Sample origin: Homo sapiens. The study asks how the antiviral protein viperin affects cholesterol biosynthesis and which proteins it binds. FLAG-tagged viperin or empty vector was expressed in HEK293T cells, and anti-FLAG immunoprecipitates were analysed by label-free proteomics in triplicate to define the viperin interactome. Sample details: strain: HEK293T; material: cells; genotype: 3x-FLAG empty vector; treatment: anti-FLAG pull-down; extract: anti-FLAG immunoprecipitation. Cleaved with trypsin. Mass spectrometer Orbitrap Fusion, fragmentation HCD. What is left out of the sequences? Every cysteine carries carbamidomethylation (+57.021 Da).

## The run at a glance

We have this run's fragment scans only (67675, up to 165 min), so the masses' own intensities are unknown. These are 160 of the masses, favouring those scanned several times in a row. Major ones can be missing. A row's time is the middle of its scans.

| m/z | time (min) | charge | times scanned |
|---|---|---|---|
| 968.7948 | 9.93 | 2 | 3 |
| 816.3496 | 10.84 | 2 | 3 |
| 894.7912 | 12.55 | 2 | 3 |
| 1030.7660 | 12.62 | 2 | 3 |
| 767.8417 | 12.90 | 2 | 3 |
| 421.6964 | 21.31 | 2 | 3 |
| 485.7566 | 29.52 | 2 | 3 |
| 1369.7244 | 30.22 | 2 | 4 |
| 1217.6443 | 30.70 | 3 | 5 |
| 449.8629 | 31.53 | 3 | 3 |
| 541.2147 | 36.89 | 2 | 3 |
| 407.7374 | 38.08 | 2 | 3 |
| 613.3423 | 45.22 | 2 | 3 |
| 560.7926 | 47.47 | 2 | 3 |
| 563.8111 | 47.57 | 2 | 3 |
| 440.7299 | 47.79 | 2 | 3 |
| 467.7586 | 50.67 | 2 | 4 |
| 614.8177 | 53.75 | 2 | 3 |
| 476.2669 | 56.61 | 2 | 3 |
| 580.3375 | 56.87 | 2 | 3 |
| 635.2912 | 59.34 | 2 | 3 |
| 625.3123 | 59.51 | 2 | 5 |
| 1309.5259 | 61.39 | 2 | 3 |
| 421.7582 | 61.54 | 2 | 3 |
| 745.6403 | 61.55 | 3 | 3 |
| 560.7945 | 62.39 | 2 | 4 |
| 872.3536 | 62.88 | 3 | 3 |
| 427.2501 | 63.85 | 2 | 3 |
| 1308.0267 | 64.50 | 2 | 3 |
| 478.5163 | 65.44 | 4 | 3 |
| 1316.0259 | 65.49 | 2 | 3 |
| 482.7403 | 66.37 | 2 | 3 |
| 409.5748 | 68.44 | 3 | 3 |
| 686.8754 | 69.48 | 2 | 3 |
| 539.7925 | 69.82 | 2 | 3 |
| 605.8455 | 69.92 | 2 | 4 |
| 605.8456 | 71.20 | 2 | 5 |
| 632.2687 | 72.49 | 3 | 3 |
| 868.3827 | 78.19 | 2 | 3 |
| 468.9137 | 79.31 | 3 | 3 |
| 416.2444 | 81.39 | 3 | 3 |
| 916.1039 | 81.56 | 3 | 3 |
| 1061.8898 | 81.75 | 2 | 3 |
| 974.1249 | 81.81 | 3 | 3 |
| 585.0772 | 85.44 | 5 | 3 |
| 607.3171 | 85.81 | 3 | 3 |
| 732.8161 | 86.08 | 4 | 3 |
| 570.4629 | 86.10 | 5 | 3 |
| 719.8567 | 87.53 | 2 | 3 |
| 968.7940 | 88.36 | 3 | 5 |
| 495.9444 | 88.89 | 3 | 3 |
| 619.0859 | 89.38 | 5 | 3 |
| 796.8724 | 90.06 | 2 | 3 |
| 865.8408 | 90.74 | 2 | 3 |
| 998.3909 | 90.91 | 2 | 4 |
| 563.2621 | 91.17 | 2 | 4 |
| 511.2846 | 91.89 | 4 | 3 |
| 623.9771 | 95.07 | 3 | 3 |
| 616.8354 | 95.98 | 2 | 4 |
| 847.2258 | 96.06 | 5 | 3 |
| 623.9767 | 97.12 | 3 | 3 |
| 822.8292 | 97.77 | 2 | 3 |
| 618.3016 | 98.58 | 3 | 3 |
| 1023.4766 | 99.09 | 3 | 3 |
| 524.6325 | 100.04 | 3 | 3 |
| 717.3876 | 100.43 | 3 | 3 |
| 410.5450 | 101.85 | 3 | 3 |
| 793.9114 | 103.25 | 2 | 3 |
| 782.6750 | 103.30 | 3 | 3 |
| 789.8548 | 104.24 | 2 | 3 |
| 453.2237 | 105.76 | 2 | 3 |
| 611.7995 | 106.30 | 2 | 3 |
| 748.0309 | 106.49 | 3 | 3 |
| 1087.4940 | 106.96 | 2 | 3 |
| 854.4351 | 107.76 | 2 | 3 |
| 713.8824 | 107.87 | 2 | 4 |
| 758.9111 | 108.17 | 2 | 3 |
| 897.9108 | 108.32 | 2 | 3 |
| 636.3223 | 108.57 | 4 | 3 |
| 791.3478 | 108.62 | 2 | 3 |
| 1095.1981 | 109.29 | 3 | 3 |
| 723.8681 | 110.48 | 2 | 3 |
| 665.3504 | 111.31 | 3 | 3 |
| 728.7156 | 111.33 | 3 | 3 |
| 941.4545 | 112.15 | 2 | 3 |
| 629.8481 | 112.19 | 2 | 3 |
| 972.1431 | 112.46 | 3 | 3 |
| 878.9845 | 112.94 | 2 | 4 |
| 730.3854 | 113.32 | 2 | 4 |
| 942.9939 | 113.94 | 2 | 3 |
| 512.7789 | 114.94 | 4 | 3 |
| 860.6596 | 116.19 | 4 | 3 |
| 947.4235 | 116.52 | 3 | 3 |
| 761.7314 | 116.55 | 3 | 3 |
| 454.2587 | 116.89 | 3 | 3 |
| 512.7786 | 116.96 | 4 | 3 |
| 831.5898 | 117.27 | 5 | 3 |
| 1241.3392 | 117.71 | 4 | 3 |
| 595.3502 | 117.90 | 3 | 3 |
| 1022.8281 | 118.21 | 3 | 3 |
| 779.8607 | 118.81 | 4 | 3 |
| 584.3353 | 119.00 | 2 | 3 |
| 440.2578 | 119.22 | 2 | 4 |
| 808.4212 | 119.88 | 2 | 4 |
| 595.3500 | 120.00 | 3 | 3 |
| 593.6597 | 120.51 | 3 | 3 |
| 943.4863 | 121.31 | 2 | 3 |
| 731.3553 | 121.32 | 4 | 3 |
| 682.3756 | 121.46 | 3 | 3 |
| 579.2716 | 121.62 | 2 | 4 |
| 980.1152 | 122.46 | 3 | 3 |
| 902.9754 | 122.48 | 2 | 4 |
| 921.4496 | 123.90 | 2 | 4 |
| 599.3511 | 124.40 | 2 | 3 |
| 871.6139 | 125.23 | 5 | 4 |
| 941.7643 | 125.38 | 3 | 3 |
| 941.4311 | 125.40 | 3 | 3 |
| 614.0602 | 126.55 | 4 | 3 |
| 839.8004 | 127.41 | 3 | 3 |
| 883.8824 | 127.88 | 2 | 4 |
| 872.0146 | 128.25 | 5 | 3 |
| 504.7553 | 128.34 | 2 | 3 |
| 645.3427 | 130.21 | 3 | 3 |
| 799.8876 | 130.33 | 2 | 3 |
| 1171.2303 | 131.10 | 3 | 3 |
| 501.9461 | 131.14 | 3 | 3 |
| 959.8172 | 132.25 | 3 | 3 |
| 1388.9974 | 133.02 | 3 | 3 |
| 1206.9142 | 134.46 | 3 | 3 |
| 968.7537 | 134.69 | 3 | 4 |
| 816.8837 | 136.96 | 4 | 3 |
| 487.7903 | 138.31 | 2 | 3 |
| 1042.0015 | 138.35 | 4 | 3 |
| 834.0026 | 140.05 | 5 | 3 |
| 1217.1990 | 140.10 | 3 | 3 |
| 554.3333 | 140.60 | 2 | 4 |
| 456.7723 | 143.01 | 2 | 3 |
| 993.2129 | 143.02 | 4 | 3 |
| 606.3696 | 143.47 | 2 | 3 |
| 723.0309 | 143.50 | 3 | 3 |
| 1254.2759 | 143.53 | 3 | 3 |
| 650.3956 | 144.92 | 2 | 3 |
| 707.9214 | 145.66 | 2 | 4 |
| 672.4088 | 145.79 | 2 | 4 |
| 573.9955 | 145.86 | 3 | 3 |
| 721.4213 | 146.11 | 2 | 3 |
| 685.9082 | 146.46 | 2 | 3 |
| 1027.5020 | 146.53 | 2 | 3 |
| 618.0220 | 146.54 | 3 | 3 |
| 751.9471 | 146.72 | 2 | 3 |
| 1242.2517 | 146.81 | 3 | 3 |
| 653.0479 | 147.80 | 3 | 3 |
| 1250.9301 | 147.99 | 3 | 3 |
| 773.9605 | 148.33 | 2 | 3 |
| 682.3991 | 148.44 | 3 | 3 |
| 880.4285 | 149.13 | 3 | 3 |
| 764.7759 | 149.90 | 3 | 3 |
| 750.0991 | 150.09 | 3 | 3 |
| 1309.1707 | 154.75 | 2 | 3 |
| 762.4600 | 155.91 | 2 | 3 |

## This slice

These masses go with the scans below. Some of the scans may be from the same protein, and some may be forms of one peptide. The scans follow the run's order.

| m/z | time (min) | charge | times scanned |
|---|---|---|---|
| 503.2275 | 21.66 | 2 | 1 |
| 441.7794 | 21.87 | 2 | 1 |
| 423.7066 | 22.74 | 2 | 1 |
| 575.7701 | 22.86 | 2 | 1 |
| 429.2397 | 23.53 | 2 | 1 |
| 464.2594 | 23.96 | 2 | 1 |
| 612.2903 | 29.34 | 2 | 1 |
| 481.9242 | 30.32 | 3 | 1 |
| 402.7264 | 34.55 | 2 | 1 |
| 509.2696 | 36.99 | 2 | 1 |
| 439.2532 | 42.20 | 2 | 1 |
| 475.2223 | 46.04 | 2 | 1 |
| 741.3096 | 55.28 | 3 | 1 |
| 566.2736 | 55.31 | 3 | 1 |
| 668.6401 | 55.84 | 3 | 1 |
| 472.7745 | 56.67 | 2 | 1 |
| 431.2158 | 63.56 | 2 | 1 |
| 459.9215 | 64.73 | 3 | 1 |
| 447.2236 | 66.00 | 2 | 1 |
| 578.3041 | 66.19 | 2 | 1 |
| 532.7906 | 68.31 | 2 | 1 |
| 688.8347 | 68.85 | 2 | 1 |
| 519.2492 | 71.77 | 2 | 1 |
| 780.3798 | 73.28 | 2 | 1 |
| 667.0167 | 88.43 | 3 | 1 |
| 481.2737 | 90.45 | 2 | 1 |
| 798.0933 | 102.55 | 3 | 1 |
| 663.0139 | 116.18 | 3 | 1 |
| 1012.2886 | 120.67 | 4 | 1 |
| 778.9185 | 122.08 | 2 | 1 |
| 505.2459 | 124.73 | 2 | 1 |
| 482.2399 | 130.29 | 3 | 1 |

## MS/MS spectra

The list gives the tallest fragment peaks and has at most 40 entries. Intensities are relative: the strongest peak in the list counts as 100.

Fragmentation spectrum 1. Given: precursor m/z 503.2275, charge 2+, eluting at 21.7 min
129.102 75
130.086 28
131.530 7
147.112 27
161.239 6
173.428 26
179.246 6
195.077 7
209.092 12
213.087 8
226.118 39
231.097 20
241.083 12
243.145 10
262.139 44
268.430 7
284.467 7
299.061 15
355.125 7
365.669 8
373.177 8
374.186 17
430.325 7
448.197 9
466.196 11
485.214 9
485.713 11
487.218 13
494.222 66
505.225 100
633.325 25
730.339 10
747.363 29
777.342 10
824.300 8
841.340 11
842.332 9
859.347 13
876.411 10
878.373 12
Peak identities: 129.102 = y1-H2O; 130.086 = y1-NH3; 147.112 = y1; 231.097 = a2; 241.083 = b2-H2O; 243.145 = int NK; 262.139 = y2; 355.125 = b3-H2O; 365.669 = y7-NH3++; 373.177 = y3-H2O; 374.186 = y7++; 448.197 = y4; 487.218 = y5-H2O; 494.222 = prec-H2O++; 505.225 = y5; 633.325 = y6; 730.339 = y7-NH3; 747.363 = y7; 841.340 = b8-H2O; 842.332 = b8-NH3; 859.347 = b8; 876.411 = y8
Top hit: EENKGGEDK (almost certain, 99%)

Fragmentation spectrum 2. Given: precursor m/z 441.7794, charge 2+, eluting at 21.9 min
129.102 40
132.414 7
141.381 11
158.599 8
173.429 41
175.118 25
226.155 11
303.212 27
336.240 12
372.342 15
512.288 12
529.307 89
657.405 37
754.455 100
Peak identities: 175.118 = y1; 226.155 = b2; 303.212 = y2; 336.240 = b3-H2O; 529.307 = y4; 657.405 = y5; 754.455 = y6
Top hit: KPKPEKR (almost certain, 99%)

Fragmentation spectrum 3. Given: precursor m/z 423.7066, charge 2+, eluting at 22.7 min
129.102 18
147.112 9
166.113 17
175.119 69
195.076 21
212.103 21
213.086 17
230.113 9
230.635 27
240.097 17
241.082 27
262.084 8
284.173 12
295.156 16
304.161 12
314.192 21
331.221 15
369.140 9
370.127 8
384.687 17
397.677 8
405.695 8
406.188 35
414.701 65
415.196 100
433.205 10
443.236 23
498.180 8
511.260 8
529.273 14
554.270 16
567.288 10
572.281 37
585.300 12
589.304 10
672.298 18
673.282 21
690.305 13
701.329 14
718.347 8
Peak identities: 175.119 = y1; 230.113 = a3; 240.097 = b3-H2O; 295.156 = y4++; 314.192 = y2-NH3; 331.221 = y2; 369.140 = b4-H2O; 414.701 = prec-H2O++; 415.196 = prec-NH3++; 443.236 = y3-NH3; 498.180 = b5-H2O; 572.281 = y4-NH3; 589.304 = y4; 672.298 = b6; 701.329 = y5-NH3; 718.347 = y5
Top hit: AGEEERR (highly likely, 95%)

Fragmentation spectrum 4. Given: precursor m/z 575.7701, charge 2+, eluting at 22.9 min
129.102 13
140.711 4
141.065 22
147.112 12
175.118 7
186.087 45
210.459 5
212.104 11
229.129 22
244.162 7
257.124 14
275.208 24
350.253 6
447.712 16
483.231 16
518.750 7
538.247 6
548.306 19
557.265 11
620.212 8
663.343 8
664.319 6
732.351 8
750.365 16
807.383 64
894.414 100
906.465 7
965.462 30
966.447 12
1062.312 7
Peak identities: 129.102 = y1-H2O; 147.112 = y1; 186.087 = b3; 229.129 = a4; 257.124 = b4; 275.208 = y2; 447.712 = y9++; 483.231 = y10++; 518.750 = y11++; 538.247 = y12-H2O++; 548.306 = y5; 732.351 = y7-H2O; 750.365 = y7; 807.383 = y8; 894.414 = y9; 965.462 = y10
Top hit: GGAASGSDSADKK (almost certain, 99%)

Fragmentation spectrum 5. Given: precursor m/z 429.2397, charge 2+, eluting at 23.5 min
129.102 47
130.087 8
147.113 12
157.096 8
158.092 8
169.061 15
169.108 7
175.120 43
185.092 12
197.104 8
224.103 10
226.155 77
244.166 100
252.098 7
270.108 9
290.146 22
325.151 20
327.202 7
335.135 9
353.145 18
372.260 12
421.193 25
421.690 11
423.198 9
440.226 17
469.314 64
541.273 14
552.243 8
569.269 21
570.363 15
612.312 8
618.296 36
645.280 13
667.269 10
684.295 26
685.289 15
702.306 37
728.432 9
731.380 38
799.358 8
Peak identities: 129.102 = y1-H2O; 130.087 = y1-NH3; 147.113 = y1; 169.061 = b2-H2O; 226.155 = y2-H2O; 244.166 = y2; 270.108 = b3-H2O; 327.202 = y6-H2O++; 372.260 = y3; 469.314 = y4; 570.363 = y5; 728.432 = y7
Top hit: EGTTPKPK (almost certain, 99%)

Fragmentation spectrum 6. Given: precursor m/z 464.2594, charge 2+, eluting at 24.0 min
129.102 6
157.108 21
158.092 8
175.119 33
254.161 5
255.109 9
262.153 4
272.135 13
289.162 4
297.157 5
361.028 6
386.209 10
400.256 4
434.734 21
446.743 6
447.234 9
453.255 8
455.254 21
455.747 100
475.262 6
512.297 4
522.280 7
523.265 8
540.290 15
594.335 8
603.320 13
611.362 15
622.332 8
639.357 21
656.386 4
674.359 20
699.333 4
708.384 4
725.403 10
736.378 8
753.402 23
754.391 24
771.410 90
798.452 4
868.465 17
Peak identities: 157.108 = y1-H2O; 158.092 = y1-NH3; 175.119 = y1; 254.161 = b2; 272.135 = y2-NH3; 289.162 = y2; 297.157 = int PAQ; 386.209 = y7++; 453.255 = b4; 455.254 = prec-H2O++; 455.747 = prec-NH3++; 475.262 = y4; 512.297 = a5; 522.280 = b5-H2O; 523.265 = b5-NH3; 540.290 = b5; 603.320 = y5; 611.362 = a6; 622.332 = b6-NH3; 639.357 = b6; 674.359 = y6; 725.403 = a7; 736.378 = b7-NH3; 753.402 = b7; 754.391 = y7-NH3; 771.410 = y7
Top hit: RPAQSVNR (almost certain, 99%)

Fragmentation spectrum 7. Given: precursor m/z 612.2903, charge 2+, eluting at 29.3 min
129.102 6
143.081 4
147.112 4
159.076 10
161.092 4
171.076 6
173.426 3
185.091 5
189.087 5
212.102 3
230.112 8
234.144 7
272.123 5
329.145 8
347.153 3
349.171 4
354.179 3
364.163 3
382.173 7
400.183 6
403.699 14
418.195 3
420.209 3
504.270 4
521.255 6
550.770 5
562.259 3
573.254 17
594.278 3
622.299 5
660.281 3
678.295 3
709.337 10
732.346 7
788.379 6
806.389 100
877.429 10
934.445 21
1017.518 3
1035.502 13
Peak identities: 129.102 = y1-H2O; 147.112 = y1; 159.076 = int TG; 161.092 = a2; 171.076 = b2-H2O; 185.091 = int PS; 189.087 = b2; 212.102 = int TGA-H2O; 230.112 = int TGA; 234.144 = y2; 272.123 = b3-H2O; 329.145 = b4-H2O; 347.153 = b4; 349.171 = y3; 400.183 = b5-H2O; 403.699 = y8++; 418.195 = b5; 420.209 = y4; 521.255 = y5; 573.254 = int PSTTAD; 622.299 = y6; 709.337 = y7; 788.379 = y8-H2O; 806.389 = y8; 877.429 = y9; 934.445 = y10; 1035.502 = y11
Top hit: STTGAPSTTADSK (almost certain, 99%)

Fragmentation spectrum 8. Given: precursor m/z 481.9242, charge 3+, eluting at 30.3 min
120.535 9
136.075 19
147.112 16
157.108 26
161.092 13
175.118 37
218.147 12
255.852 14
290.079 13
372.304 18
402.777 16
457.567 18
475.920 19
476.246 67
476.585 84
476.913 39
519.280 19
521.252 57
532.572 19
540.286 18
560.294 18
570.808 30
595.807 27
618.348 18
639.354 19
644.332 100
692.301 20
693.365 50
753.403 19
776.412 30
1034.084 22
Compared with scan 6, the neutral mass is about 516.25 Da heavier. Recurring here: scan 6's b5, b6, b7 and y1. Moved by the same mass, divided by the ion's charge: scan 6's y7++ to 644.332 (y12++ here).
Peak identities: 157.108 = y1-H2O; 175.118 = y1; 475.920 = prec-H2O+++; 476.246 = prec-NH3+++; 476.585 = prec-NH3+++ isotope; 519.280 = b10++; 521.252 = y5; 540.286 = b5; 560.294 = y10++; 595.807 = y11++; 639.354 = b6; 644.332 = y12++; 753.403 = b7
Top hit: RPAQSVNR[Methyl]GGMTR (highly likely, 90%)

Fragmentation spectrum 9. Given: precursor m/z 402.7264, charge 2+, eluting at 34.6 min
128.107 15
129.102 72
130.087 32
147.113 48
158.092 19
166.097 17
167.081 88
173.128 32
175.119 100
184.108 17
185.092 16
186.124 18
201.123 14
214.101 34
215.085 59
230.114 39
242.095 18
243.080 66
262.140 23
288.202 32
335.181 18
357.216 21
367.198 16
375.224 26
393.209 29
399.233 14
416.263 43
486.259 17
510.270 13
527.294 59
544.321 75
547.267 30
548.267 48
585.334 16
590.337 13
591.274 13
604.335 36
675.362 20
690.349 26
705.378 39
Peak identities: 129.102 = y1-H2O; 130.087 = y1-NH3; 147.113 = y1; 173.128 = a2; 201.123 = b2; 262.140 = y2; 357.216 = y3-H2O; 375.224 = y3; 486.259 = y4-NH3; 604.335 = y5; 705.378 = y6
Top hit: VTTQIDK (almost certain, 99%)

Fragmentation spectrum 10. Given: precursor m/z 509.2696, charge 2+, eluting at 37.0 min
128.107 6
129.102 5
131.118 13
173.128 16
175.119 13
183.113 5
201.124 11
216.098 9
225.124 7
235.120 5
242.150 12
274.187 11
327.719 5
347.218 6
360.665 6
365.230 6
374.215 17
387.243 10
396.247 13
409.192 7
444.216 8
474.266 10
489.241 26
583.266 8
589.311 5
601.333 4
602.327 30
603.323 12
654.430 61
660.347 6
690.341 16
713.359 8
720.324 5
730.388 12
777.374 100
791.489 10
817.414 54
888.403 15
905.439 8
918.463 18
Peak identities: 173.128 = a2; 175.119 = y1; 183.113 = b2-H2O; 201.124 = b2; 374.215 = y3; 489.241 = y4; 602.327 = y5; 713.359 = y6-NH3; 730.388 = y6; 817.414 = y7; 918.463 = y8
Top hit: VTSQIDAQR (almost certain, 99%)

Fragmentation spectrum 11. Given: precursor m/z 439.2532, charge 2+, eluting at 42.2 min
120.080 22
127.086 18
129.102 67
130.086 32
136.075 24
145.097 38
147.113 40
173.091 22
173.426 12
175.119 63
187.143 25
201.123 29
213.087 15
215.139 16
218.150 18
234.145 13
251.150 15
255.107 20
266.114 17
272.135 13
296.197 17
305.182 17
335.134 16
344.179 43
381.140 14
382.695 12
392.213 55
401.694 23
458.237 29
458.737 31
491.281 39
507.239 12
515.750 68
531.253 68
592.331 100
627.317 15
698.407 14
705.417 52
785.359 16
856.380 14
Peak identities: 129.102 = y1-H2O; 130.086 = y1-NH3; 145.097 = a2; 147.113 = y1; 173.091 = b2; 234.145 = y2; 344.179 = int LTE; 491.281 = y4; 592.331 = y5; 705.417 = y6
Top hit: TALTEKSK (almost certain, 99%)

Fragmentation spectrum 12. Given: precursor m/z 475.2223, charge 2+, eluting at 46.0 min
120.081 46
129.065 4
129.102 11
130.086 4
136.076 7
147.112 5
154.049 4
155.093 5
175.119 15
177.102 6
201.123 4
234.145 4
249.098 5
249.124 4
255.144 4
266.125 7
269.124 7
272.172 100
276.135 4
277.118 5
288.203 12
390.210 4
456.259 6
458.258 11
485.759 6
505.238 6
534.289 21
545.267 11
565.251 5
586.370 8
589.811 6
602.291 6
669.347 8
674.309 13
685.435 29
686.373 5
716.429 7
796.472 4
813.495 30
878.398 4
Peak identities: 120.081 = imm(F); 129.065 = b2; 175.119 = y1; 249.124 = int FE-CO; 255.144 = y2-NH3; 272.172 = y2; 276.135 = b3; 277.118 = int FE; 545.267 = y5; 674.309 = y6; 878.398 = y8
Top hit: AGFEASDPR (almost certain, 99%)

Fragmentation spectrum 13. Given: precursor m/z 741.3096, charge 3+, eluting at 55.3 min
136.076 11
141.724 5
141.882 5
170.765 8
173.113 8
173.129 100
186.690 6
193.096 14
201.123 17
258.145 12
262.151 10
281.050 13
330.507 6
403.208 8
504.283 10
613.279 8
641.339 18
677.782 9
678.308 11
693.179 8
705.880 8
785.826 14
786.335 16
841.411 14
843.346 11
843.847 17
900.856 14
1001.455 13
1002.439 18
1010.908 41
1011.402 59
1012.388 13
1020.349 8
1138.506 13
Peak identities: none made
Top hit: not identified

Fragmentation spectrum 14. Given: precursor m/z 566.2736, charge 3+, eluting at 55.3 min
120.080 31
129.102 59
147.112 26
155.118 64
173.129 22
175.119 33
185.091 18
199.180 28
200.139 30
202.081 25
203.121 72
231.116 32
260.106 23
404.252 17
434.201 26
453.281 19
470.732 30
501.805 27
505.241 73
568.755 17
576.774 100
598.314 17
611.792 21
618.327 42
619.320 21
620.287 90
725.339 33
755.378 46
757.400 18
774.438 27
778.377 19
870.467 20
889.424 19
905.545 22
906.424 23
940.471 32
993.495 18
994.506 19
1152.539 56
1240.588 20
Peak identities: 175.119 = y1; 185.091 = int SP; 203.121 = a2; 231.116 = b2; 260.106 = int MQ; 434.201 = y4; 470.732 = y9++; 505.241 = y5; 576.774 = y11++; 618.327 = y6; 620.287 = y12++; 725.339 = y14-NH3++; 755.378 = y7; 940.471 = y9; 1152.539 = y11
Top hit: VMQVSPDGQHLASGDR (almost certain, 99%)

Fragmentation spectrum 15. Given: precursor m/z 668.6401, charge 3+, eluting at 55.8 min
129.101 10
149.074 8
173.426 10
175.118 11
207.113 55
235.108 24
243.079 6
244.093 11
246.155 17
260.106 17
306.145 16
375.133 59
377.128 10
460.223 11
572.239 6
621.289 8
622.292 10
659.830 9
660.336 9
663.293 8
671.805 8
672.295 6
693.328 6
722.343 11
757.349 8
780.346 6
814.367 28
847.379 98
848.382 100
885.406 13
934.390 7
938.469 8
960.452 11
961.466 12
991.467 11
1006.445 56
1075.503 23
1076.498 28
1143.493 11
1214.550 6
Peak identities: 175.118 = y1; 207.113 = a2; 235.108 = b2; 244.093 = int AN[Deamidated]G; 246.155 = y2; 306.145 = b3; 663.293 = y13-NH3++; 671.805 = y13++; 780.346 = y8; 814.367 = y16++; 885.406 = y18++; 1006.445 = y10; 1143.493 = y11; 1214.550 = y12
Top hit: SFAAN[Deamidated]GIQAHPESSTGSDAR (more likely than not, 70%); else SFAANGIQ[Deamidated]AHPESSTGSDAR (less likely, 25%)

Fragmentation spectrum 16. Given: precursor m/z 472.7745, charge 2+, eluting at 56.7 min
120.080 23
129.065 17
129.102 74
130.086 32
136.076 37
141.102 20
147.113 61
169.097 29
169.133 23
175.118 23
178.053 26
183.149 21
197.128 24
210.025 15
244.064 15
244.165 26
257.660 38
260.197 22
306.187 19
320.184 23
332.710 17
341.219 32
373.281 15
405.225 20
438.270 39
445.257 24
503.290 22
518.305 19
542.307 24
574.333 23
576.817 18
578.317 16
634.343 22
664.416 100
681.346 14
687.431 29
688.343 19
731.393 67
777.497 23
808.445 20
Peak identities: 129.065 = b2; 129.102 = y1-H2O; 130.086 = y1-NH3; 147.113 = y1; 260.197 = y2; 373.281 = y3; 687.431 = y6
Top hit: AGEQSVLLK (almost certain, 99%)

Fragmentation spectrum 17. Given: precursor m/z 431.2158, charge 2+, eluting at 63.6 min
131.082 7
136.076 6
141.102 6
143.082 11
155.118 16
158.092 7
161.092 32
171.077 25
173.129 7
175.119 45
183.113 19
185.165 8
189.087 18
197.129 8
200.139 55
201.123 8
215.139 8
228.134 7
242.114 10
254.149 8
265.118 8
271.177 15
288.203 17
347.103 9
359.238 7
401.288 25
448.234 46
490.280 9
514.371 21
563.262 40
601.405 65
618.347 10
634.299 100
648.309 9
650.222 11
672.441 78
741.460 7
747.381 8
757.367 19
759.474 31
Peak identities: 158.092 = y1-NH3; 175.119 = y1; 200.139 = a2; 228.134 = b2; 271.177 = a3; 288.203 = y2; 347.103 = int ADC; 448.234 = y3; 563.262 = y4; 634.299 = y5; 747.381 = y6
Top hit: NLADCLR (almost certain, 99%)
Likely co-fragmented peptide: TSASIILR (2+), giving 189.087 = b2; 401.288 = y3; 514.371 = y4; 601.405 = y5; 672.441 = y6; 759.474 = y7

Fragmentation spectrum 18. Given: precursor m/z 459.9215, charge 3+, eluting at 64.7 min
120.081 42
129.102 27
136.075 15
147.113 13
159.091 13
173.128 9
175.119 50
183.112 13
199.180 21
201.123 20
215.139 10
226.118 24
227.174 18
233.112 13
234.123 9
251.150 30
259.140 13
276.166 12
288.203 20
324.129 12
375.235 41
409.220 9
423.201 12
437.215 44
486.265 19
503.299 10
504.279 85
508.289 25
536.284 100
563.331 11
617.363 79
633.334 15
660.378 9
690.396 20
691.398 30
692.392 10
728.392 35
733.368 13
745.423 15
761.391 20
Peak identities: 173.128 = int VT-CO; 175.119 = y1; 183.112 = int VT-H2O; 201.123 = int VT; 226.118 = int PQ; 251.150 = b2; 259.140 = y2-NH3; 276.166 = y2; 324.129 = int HGE; 375.235 = y3; 409.220 = a4; 423.201 = int HGEV; 437.215 = b4; 486.265 = y4-H2O; 504.279 = y4; 508.289 = a5; 536.284 = b5; 617.363 = y5; 633.334 = b6; 728.392 = y6-NH3; 745.423 = y6; 761.391 = b7
Top hit: LHGEVPQIEVTR (almost certain, 99%)

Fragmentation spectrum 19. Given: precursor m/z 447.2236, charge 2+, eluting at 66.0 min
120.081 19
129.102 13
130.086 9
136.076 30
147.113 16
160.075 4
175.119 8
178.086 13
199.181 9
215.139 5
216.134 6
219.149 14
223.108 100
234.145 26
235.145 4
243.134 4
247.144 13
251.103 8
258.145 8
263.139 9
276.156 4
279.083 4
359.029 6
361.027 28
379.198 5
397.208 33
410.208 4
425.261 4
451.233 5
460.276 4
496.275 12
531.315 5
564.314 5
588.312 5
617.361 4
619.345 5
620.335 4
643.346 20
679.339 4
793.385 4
Peak identities: 175.119 = y1; 617.361 = y5
Top hit: EM[Oxidation]LESIR (less likely, 25%); else KEQSEGSK picked at isotope +1 (less likely, 10%)

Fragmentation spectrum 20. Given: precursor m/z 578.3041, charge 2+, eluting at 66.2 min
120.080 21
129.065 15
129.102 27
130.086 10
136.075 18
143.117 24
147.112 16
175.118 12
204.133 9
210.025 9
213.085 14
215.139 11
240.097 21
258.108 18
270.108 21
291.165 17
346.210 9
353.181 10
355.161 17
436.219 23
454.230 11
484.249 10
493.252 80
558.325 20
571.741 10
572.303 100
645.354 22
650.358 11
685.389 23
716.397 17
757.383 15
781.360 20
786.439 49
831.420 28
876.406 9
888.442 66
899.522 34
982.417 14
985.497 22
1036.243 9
Peak identities: 129.102 = y1-H2O; 130.086 = y1-NH3; 143.117 = a2; 147.112 = y1; 204.133 = y2; 270.108 = int PGD; 291.165 = y3; 484.249 = y11-H2O++; 493.252 = y11++; 558.325 = y6; 645.354 = y7; 716.397 = y8; 831.420 = y9; 888.442 = y10; 985.497 = y11
Top hit: GIPGDASGPLSGK (almost certain, 99%)
Likely co-fragmented peptide: EQITLPEQAK (2+), giving 258.108 = b2; 346.210 = y3; 572.303 = y5; 685.389 = y6; 786.439 = y7; 899.522 = y8

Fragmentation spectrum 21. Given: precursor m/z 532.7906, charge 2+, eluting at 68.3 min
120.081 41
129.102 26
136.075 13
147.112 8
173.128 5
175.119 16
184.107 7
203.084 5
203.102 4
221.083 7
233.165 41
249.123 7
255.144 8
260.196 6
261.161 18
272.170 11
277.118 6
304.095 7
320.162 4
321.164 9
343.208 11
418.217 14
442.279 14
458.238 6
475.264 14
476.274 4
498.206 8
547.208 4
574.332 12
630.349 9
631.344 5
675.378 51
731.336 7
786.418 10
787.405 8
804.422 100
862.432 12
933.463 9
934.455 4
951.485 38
Peak identities: 120.081 = imm(F); 175.119 = y1; 233.165 = a2; 249.123 = int FE-CO; 261.161 = b2; 277.118 = int FE; 343.208 = y3-H2O; 458.238 = y4-NH3; 475.264 = y4; 574.332 = y5; 675.378 = y6; 786.418 = y7-H2O; 804.422 = y7; 951.485 = y8
Top hit: IFETVNSVR (almost certain, 99%)

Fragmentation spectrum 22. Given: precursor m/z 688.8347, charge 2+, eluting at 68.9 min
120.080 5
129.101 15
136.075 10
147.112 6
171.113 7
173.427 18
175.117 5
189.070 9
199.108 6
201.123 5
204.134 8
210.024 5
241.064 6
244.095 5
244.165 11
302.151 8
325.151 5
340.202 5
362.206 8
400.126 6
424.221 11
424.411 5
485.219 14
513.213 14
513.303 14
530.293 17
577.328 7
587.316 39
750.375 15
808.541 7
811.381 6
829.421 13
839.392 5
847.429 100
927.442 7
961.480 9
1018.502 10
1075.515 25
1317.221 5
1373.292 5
Peak identities: 129.101 = y1-H2O; 136.075 = imm(Y); 147.112 = y1; 171.113 = int GL; 189.070 = b2; 204.134 = y2; 302.151 = b3; 362.206 = y4; 424.221 = y9++; 513.213 = b6-NH3; 530.293 = y6; 587.316 = y7; 750.375 = y8; 829.421 = y9-H2O; 847.429 = y9; 961.480 = y10; 1018.502 = y11; 1075.515 = y12
Top hit: MGLGGNPYGPAGTGK (almost certain, 99%)

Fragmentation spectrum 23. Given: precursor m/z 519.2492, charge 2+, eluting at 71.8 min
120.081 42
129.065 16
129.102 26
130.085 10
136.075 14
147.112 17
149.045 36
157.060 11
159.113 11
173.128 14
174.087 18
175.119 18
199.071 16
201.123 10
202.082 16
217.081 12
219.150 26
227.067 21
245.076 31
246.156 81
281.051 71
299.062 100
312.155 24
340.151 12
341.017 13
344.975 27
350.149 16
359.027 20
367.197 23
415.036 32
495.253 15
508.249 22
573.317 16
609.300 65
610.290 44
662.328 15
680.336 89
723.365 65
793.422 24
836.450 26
Peak identities: 120.081 = imm(F); 175.119 = y1; 217.081 = a2; 227.067 = b2-H2O; 245.076 = b2; 246.156 = y2; 340.151 = b3-H2O; 508.249 = y4; 609.300 = y5; 662.328 = y6-H2O; 680.336 = y6; 793.422 = y7
Top hit: EDIATFDAR (almost certain, 99%)

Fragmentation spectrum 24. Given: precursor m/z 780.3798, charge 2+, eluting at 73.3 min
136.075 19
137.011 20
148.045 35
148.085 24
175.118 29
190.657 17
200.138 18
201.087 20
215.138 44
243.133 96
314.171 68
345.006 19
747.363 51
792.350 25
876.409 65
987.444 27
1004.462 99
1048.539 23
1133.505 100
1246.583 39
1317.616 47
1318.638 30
Peak identities: 175.118 = y1; 201.087 = int EA; 215.138 = a2; 243.133 = b2; 314.171 = b3; 747.363 = y6; 876.409 = y7; 987.444 = y8-NH3; 1004.462 = y8; 1133.505 = y9; 1246.583 = y10; 1317.616 = y11
Top hit: IEALEQENSELER (almost certain, 99%)

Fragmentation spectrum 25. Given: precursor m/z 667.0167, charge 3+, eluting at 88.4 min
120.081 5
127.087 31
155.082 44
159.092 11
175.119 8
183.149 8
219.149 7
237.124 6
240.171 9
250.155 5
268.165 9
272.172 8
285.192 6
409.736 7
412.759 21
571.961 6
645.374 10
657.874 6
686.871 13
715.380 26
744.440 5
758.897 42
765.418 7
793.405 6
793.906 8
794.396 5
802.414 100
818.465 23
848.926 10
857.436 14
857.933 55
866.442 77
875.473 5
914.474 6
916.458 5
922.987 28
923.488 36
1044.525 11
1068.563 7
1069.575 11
Peak identities: 127.087 = a2; 155.082 = b2; 175.119 = y1; 240.171 = a3; 250.155 = b3-H2O; 268.165 = b3; 272.172 = y2; 409.736 = y6++; 686.871 = y11++; 715.380 = y12++; 758.897 = y13++; 793.405 = y14-H2O++; 793.906 = y14-NH3++; 802.414 = y14++; 818.465 = y6; 857.436 = y15-H2O++; 857.933 = y15-NH3++; 866.442 = y15++; 914.474 = y16-NH3++; 916.458 = y7-NH3; 922.987 = y16++; 923.488 = y16++ isotope; 1044.525 = y8-NH3
Top hit: GPIQSSGPTIQDYLNRPR (almost certain, 99%)

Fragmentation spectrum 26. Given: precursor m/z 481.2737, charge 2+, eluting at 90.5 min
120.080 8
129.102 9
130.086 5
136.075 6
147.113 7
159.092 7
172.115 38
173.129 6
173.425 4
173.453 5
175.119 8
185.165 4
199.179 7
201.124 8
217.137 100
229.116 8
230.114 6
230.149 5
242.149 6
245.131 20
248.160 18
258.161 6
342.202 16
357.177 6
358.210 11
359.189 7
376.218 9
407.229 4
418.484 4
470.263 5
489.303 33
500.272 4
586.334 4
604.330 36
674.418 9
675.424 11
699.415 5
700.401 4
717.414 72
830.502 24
Peak identities: 129.102 = y1-H2O; 130.086 = y1-NH3; 147.113 = y1; 201.124 = int LD-CO; 217.137 = a2; 229.116 = int LD; 230.114 = int QT; 230.149 = y2-H2O; 242.149 = int LQ; 245.131 = b2; 248.160 = y2; 342.202 = int LLD; 357.177 = int DLQ; 358.210 = y3-H2O; 359.189 = y3-NH3; 376.218 = y3; 470.263 = int LDLQ; 489.303 = y4; 604.330 = y5; 717.414 = y6; 830.502 = y7
Top hit: MLLDLQTK (almost certain, 99%)

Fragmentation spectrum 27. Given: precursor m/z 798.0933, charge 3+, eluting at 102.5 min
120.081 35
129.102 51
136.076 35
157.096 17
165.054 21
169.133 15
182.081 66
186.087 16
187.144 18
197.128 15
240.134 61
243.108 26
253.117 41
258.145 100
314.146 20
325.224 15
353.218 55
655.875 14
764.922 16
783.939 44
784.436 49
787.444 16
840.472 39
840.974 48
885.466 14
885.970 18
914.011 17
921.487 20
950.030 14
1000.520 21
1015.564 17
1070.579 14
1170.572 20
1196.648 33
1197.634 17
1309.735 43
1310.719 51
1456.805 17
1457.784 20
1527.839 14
Peak identities: 120.081 = imm(F); 129.102 = a2; 136.076 = imm(Y); 157.096 = b2; 169.133 = int PV-CO; 182.081 = y1; 186.087 = int GQ; 197.128 = int PV; 240.134 = b3-H2O; 243.108 = int GGQ; 253.117 = y2; 258.145 = b3; 314.146 = int AGGQ; 353.218 = b4-H2O; 783.939 = b15++; 784.436 = b15++ isotope; 787.444 = b7; 840.472 = b16++; 840.974 = b16++ isotope; 914.011 = b17++; 1070.579 = b21++
Top hit: GVTIPYRPKPSSSPVIFAGGQAY (highly likely, 90%)

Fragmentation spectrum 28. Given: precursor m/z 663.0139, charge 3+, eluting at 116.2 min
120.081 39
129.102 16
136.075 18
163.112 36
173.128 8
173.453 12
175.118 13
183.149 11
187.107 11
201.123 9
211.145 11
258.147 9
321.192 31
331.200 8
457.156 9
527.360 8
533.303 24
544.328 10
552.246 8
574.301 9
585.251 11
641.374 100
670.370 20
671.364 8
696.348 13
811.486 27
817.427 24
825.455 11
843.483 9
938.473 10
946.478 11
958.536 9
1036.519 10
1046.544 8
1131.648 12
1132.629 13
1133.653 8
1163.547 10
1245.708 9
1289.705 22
Peak identities: 120.081 = imm(F); 175.118 = y1; 183.149 = a2; 211.145 = b2; 321.192 = y6++; 457.156 = int PEDD; 544.328 = y5; 585.251 = int PEDDK; 641.374 = y6; 811.486 = y8; 958.536 = y9; 1289.705 = y12
Top hit: IPEDDKPSFFGLPANIAR (highly likely, 90%)

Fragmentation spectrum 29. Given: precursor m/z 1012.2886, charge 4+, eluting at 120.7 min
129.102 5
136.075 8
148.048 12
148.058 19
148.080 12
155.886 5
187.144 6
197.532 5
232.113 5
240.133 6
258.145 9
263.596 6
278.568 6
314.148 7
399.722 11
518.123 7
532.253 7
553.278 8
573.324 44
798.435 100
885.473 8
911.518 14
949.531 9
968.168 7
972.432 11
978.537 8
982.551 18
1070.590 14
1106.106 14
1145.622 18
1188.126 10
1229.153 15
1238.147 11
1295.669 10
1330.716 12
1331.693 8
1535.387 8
Peak identities: 129.102 = a2; 136.075 = imm(Y); 240.133 = b3-H2O; 258.145 = b3; 314.148 = int QGQ; 399.722 = y7++; 573.324 = y5; 798.435 = y7; 911.518 = y8; 949.531 = b18++; 982.551 = y9; 1070.590 = b21++; 1106.106 = b22++; 1145.622 = y10; 1229.153 = b24-H2O++; 1238.147 = b24++
Top hit: GVTIPYRPKPSSSPVIFAGGQAYTIQGQYAIPQPDLTK (highly likely, 90%)

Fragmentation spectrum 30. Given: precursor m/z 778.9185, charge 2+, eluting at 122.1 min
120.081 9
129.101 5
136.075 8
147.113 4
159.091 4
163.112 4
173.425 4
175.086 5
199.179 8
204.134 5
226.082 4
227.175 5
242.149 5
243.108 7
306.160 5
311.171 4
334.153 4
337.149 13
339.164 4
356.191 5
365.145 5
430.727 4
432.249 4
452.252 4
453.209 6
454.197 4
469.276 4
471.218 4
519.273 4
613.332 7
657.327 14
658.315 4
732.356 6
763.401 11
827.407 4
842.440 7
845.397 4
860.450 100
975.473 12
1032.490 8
Peak identities: 120.081 = imm(F); 129.101 = y1-H2O; 147.113 = y1; 199.179 = a2; 204.134 = y2; 227.175 = b2; 242.149 = int LQ; 243.108 = int QN; 356.191 = int LQN; 430.727 = y8++; 432.249 = y4; 452.252 = b4-NH3; 469.276 = b4; 471.218 = int QNLD; 519.273 = y5; 657.327 = y12-NH3++; 763.401 = y7; 842.440 = y8-H2O; 860.450 = y8; 975.473 = y9
Top hit: ILQNLDPPFSIDGK (almost certain, 99%)

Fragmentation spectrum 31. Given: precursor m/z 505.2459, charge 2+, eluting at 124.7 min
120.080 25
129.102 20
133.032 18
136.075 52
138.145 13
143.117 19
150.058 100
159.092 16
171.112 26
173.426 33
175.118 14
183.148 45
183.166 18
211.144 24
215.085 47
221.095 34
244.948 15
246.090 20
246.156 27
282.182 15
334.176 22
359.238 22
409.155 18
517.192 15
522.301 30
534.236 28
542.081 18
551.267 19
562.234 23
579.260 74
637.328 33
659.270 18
Peak identities: 136.075 = imm(Y); 143.117 = a2; 150.058 = y1; 171.112 = b2; 221.095 = y2; 282.182 = int PIA; 334.176 = b3; 409.155 = int YMN; 551.267 = a5; 562.234 = b5-NH3; 579.260 = b5
Top hit: VAYMNPIAM (almost certain, 98%)

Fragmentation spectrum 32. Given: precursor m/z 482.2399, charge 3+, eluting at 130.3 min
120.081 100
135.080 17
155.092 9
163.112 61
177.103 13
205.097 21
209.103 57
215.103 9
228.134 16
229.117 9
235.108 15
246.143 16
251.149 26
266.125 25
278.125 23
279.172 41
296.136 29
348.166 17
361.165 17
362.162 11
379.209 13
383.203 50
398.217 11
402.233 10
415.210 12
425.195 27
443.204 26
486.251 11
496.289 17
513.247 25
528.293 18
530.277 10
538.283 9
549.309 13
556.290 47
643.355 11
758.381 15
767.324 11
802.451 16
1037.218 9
Peak identities: 120.081 = imm(F); 209.103 = b2; 228.134 = y2-H2O; 229.117 = y2-NH3; 235.108 = int SF; 246.143 = y2; 251.149 = int IH; 266.125 = int HQ; 278.125 = b3-H2O; 296.136 = b3; 379.209 = int IHQ; 383.203 = y3; 398.217 = int FIH; 415.210 = a4; 425.195 = b4-H2O; 443.204 = b4; 496.289 = y4; 513.247 = int DFIH; 528.293 = a5; 538.283 = b5-H2O; 556.290 = b5; 643.355 = y5; 758.381 = y6
Top hit: AHSFLMDFIHQV (almost certain, 99%)

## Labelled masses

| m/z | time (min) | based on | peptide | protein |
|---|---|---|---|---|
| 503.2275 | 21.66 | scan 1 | EENKGGEDK | YWHAE |
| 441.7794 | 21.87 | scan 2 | KPKPEKR | VARS1 |
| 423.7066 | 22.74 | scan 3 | AGEEERR | LMO7 |
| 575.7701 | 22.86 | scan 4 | GGAASGSDSADKK | PIN4 |
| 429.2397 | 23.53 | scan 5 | EGTTPKPK | RPL37 |
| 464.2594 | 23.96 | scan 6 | RPAQSVNR | ALYREF |
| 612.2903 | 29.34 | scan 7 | STTGAPSTTADSK | HECTD1 |
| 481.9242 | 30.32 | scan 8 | RPAQSVNR[Methyl]GGMTR | ALYREF |
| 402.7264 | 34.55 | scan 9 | VTTQIDK | SLK |
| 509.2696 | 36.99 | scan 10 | VTSQIDAQR | ALYREF |
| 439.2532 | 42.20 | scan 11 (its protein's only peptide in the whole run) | TALTEKSK | RYR1 (rests on one peptide) |
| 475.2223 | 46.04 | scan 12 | AGFEASDPR | TAF10 |
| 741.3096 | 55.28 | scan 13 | unknown | - |
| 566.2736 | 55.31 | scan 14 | VMQVSPDGQHLASGDR | WDR62 |
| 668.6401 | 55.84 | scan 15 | SFAAN[Deamidated]GIQAHPESSTGSDAR (site uncertain) | DNTTIP2 |
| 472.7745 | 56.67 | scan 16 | AGEQSVLLK | DYNC2H1 |
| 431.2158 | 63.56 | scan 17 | NLADCLR | PSMB2 |
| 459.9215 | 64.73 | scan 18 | LHGEVPQIEVTR | RELCH |
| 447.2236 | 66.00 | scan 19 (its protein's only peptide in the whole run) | EM[Oxidation]LESIR (only a guess) | BBS1, if the peptide is right (rests on one peptide) |
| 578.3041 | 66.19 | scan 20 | GIPGDASGPLSGK | DYNC2H1 |
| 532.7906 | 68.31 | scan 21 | IFETVNSVR | PKN2 |
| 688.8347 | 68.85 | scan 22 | MGLGGNPYGPAGTGK | DYNC2H1 |
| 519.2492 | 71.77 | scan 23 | EDIATFDAR | DYNC2H1 |
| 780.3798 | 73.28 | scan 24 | IEALEQENSELER | CCDC88A |
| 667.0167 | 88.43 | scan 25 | GPIQSSGPTIQDYLNRPR | FAM133B |
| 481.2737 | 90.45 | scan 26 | MLLDLQTK | HMMR |
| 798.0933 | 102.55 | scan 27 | GVTIPYRPKPSSSPVIFAGGQAY | a variant or close relative of PCBP2 |
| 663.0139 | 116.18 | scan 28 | IPEDDKPSFFGLPANIAR | DYNC2H1 |
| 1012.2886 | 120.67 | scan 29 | GVTIPYRPKPSSSPVIFAGGQAYTIQGQYAIPQPDLTK | a variant or close relative of PCBP2 |
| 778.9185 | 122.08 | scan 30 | ILQNLDPPFSIDGK | RBM6 |
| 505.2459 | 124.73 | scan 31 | VAYMNPIAM | FAM133B (or a close relative) |
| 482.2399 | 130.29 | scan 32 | AHSFLMDFIHQV | NUP133 |

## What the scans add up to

- Scans 6, 8 and 10: 3 peptides of THO complex subunit 4 (ALYREF, Q86V81). These scans cover residues 181-202 of its 257 residues.
- Scans 16, 20, 22, 23 and 28: 5 peptides of Cytoplasmic dynein 2 heavy chain 1 (DYNC2H1, Q8NCM8). These scans cover residues 465-477, 1681-1695, 2918-2926, 3045-3053 and 3987-4004 of its 4307 residues.
- Scans 25 and 31: 2 peptides of Protein FAM133B (FAM133B, Q5BKY9). These scans cover residues 8-16 and 21-38 of its 247 residues. 1 of the peptides could also come from a close relative.
- Scans 27 and 29: 2 peptides of Poly(rC)-binding protein 2 (PCBP2, Q15366) or of its close relatives.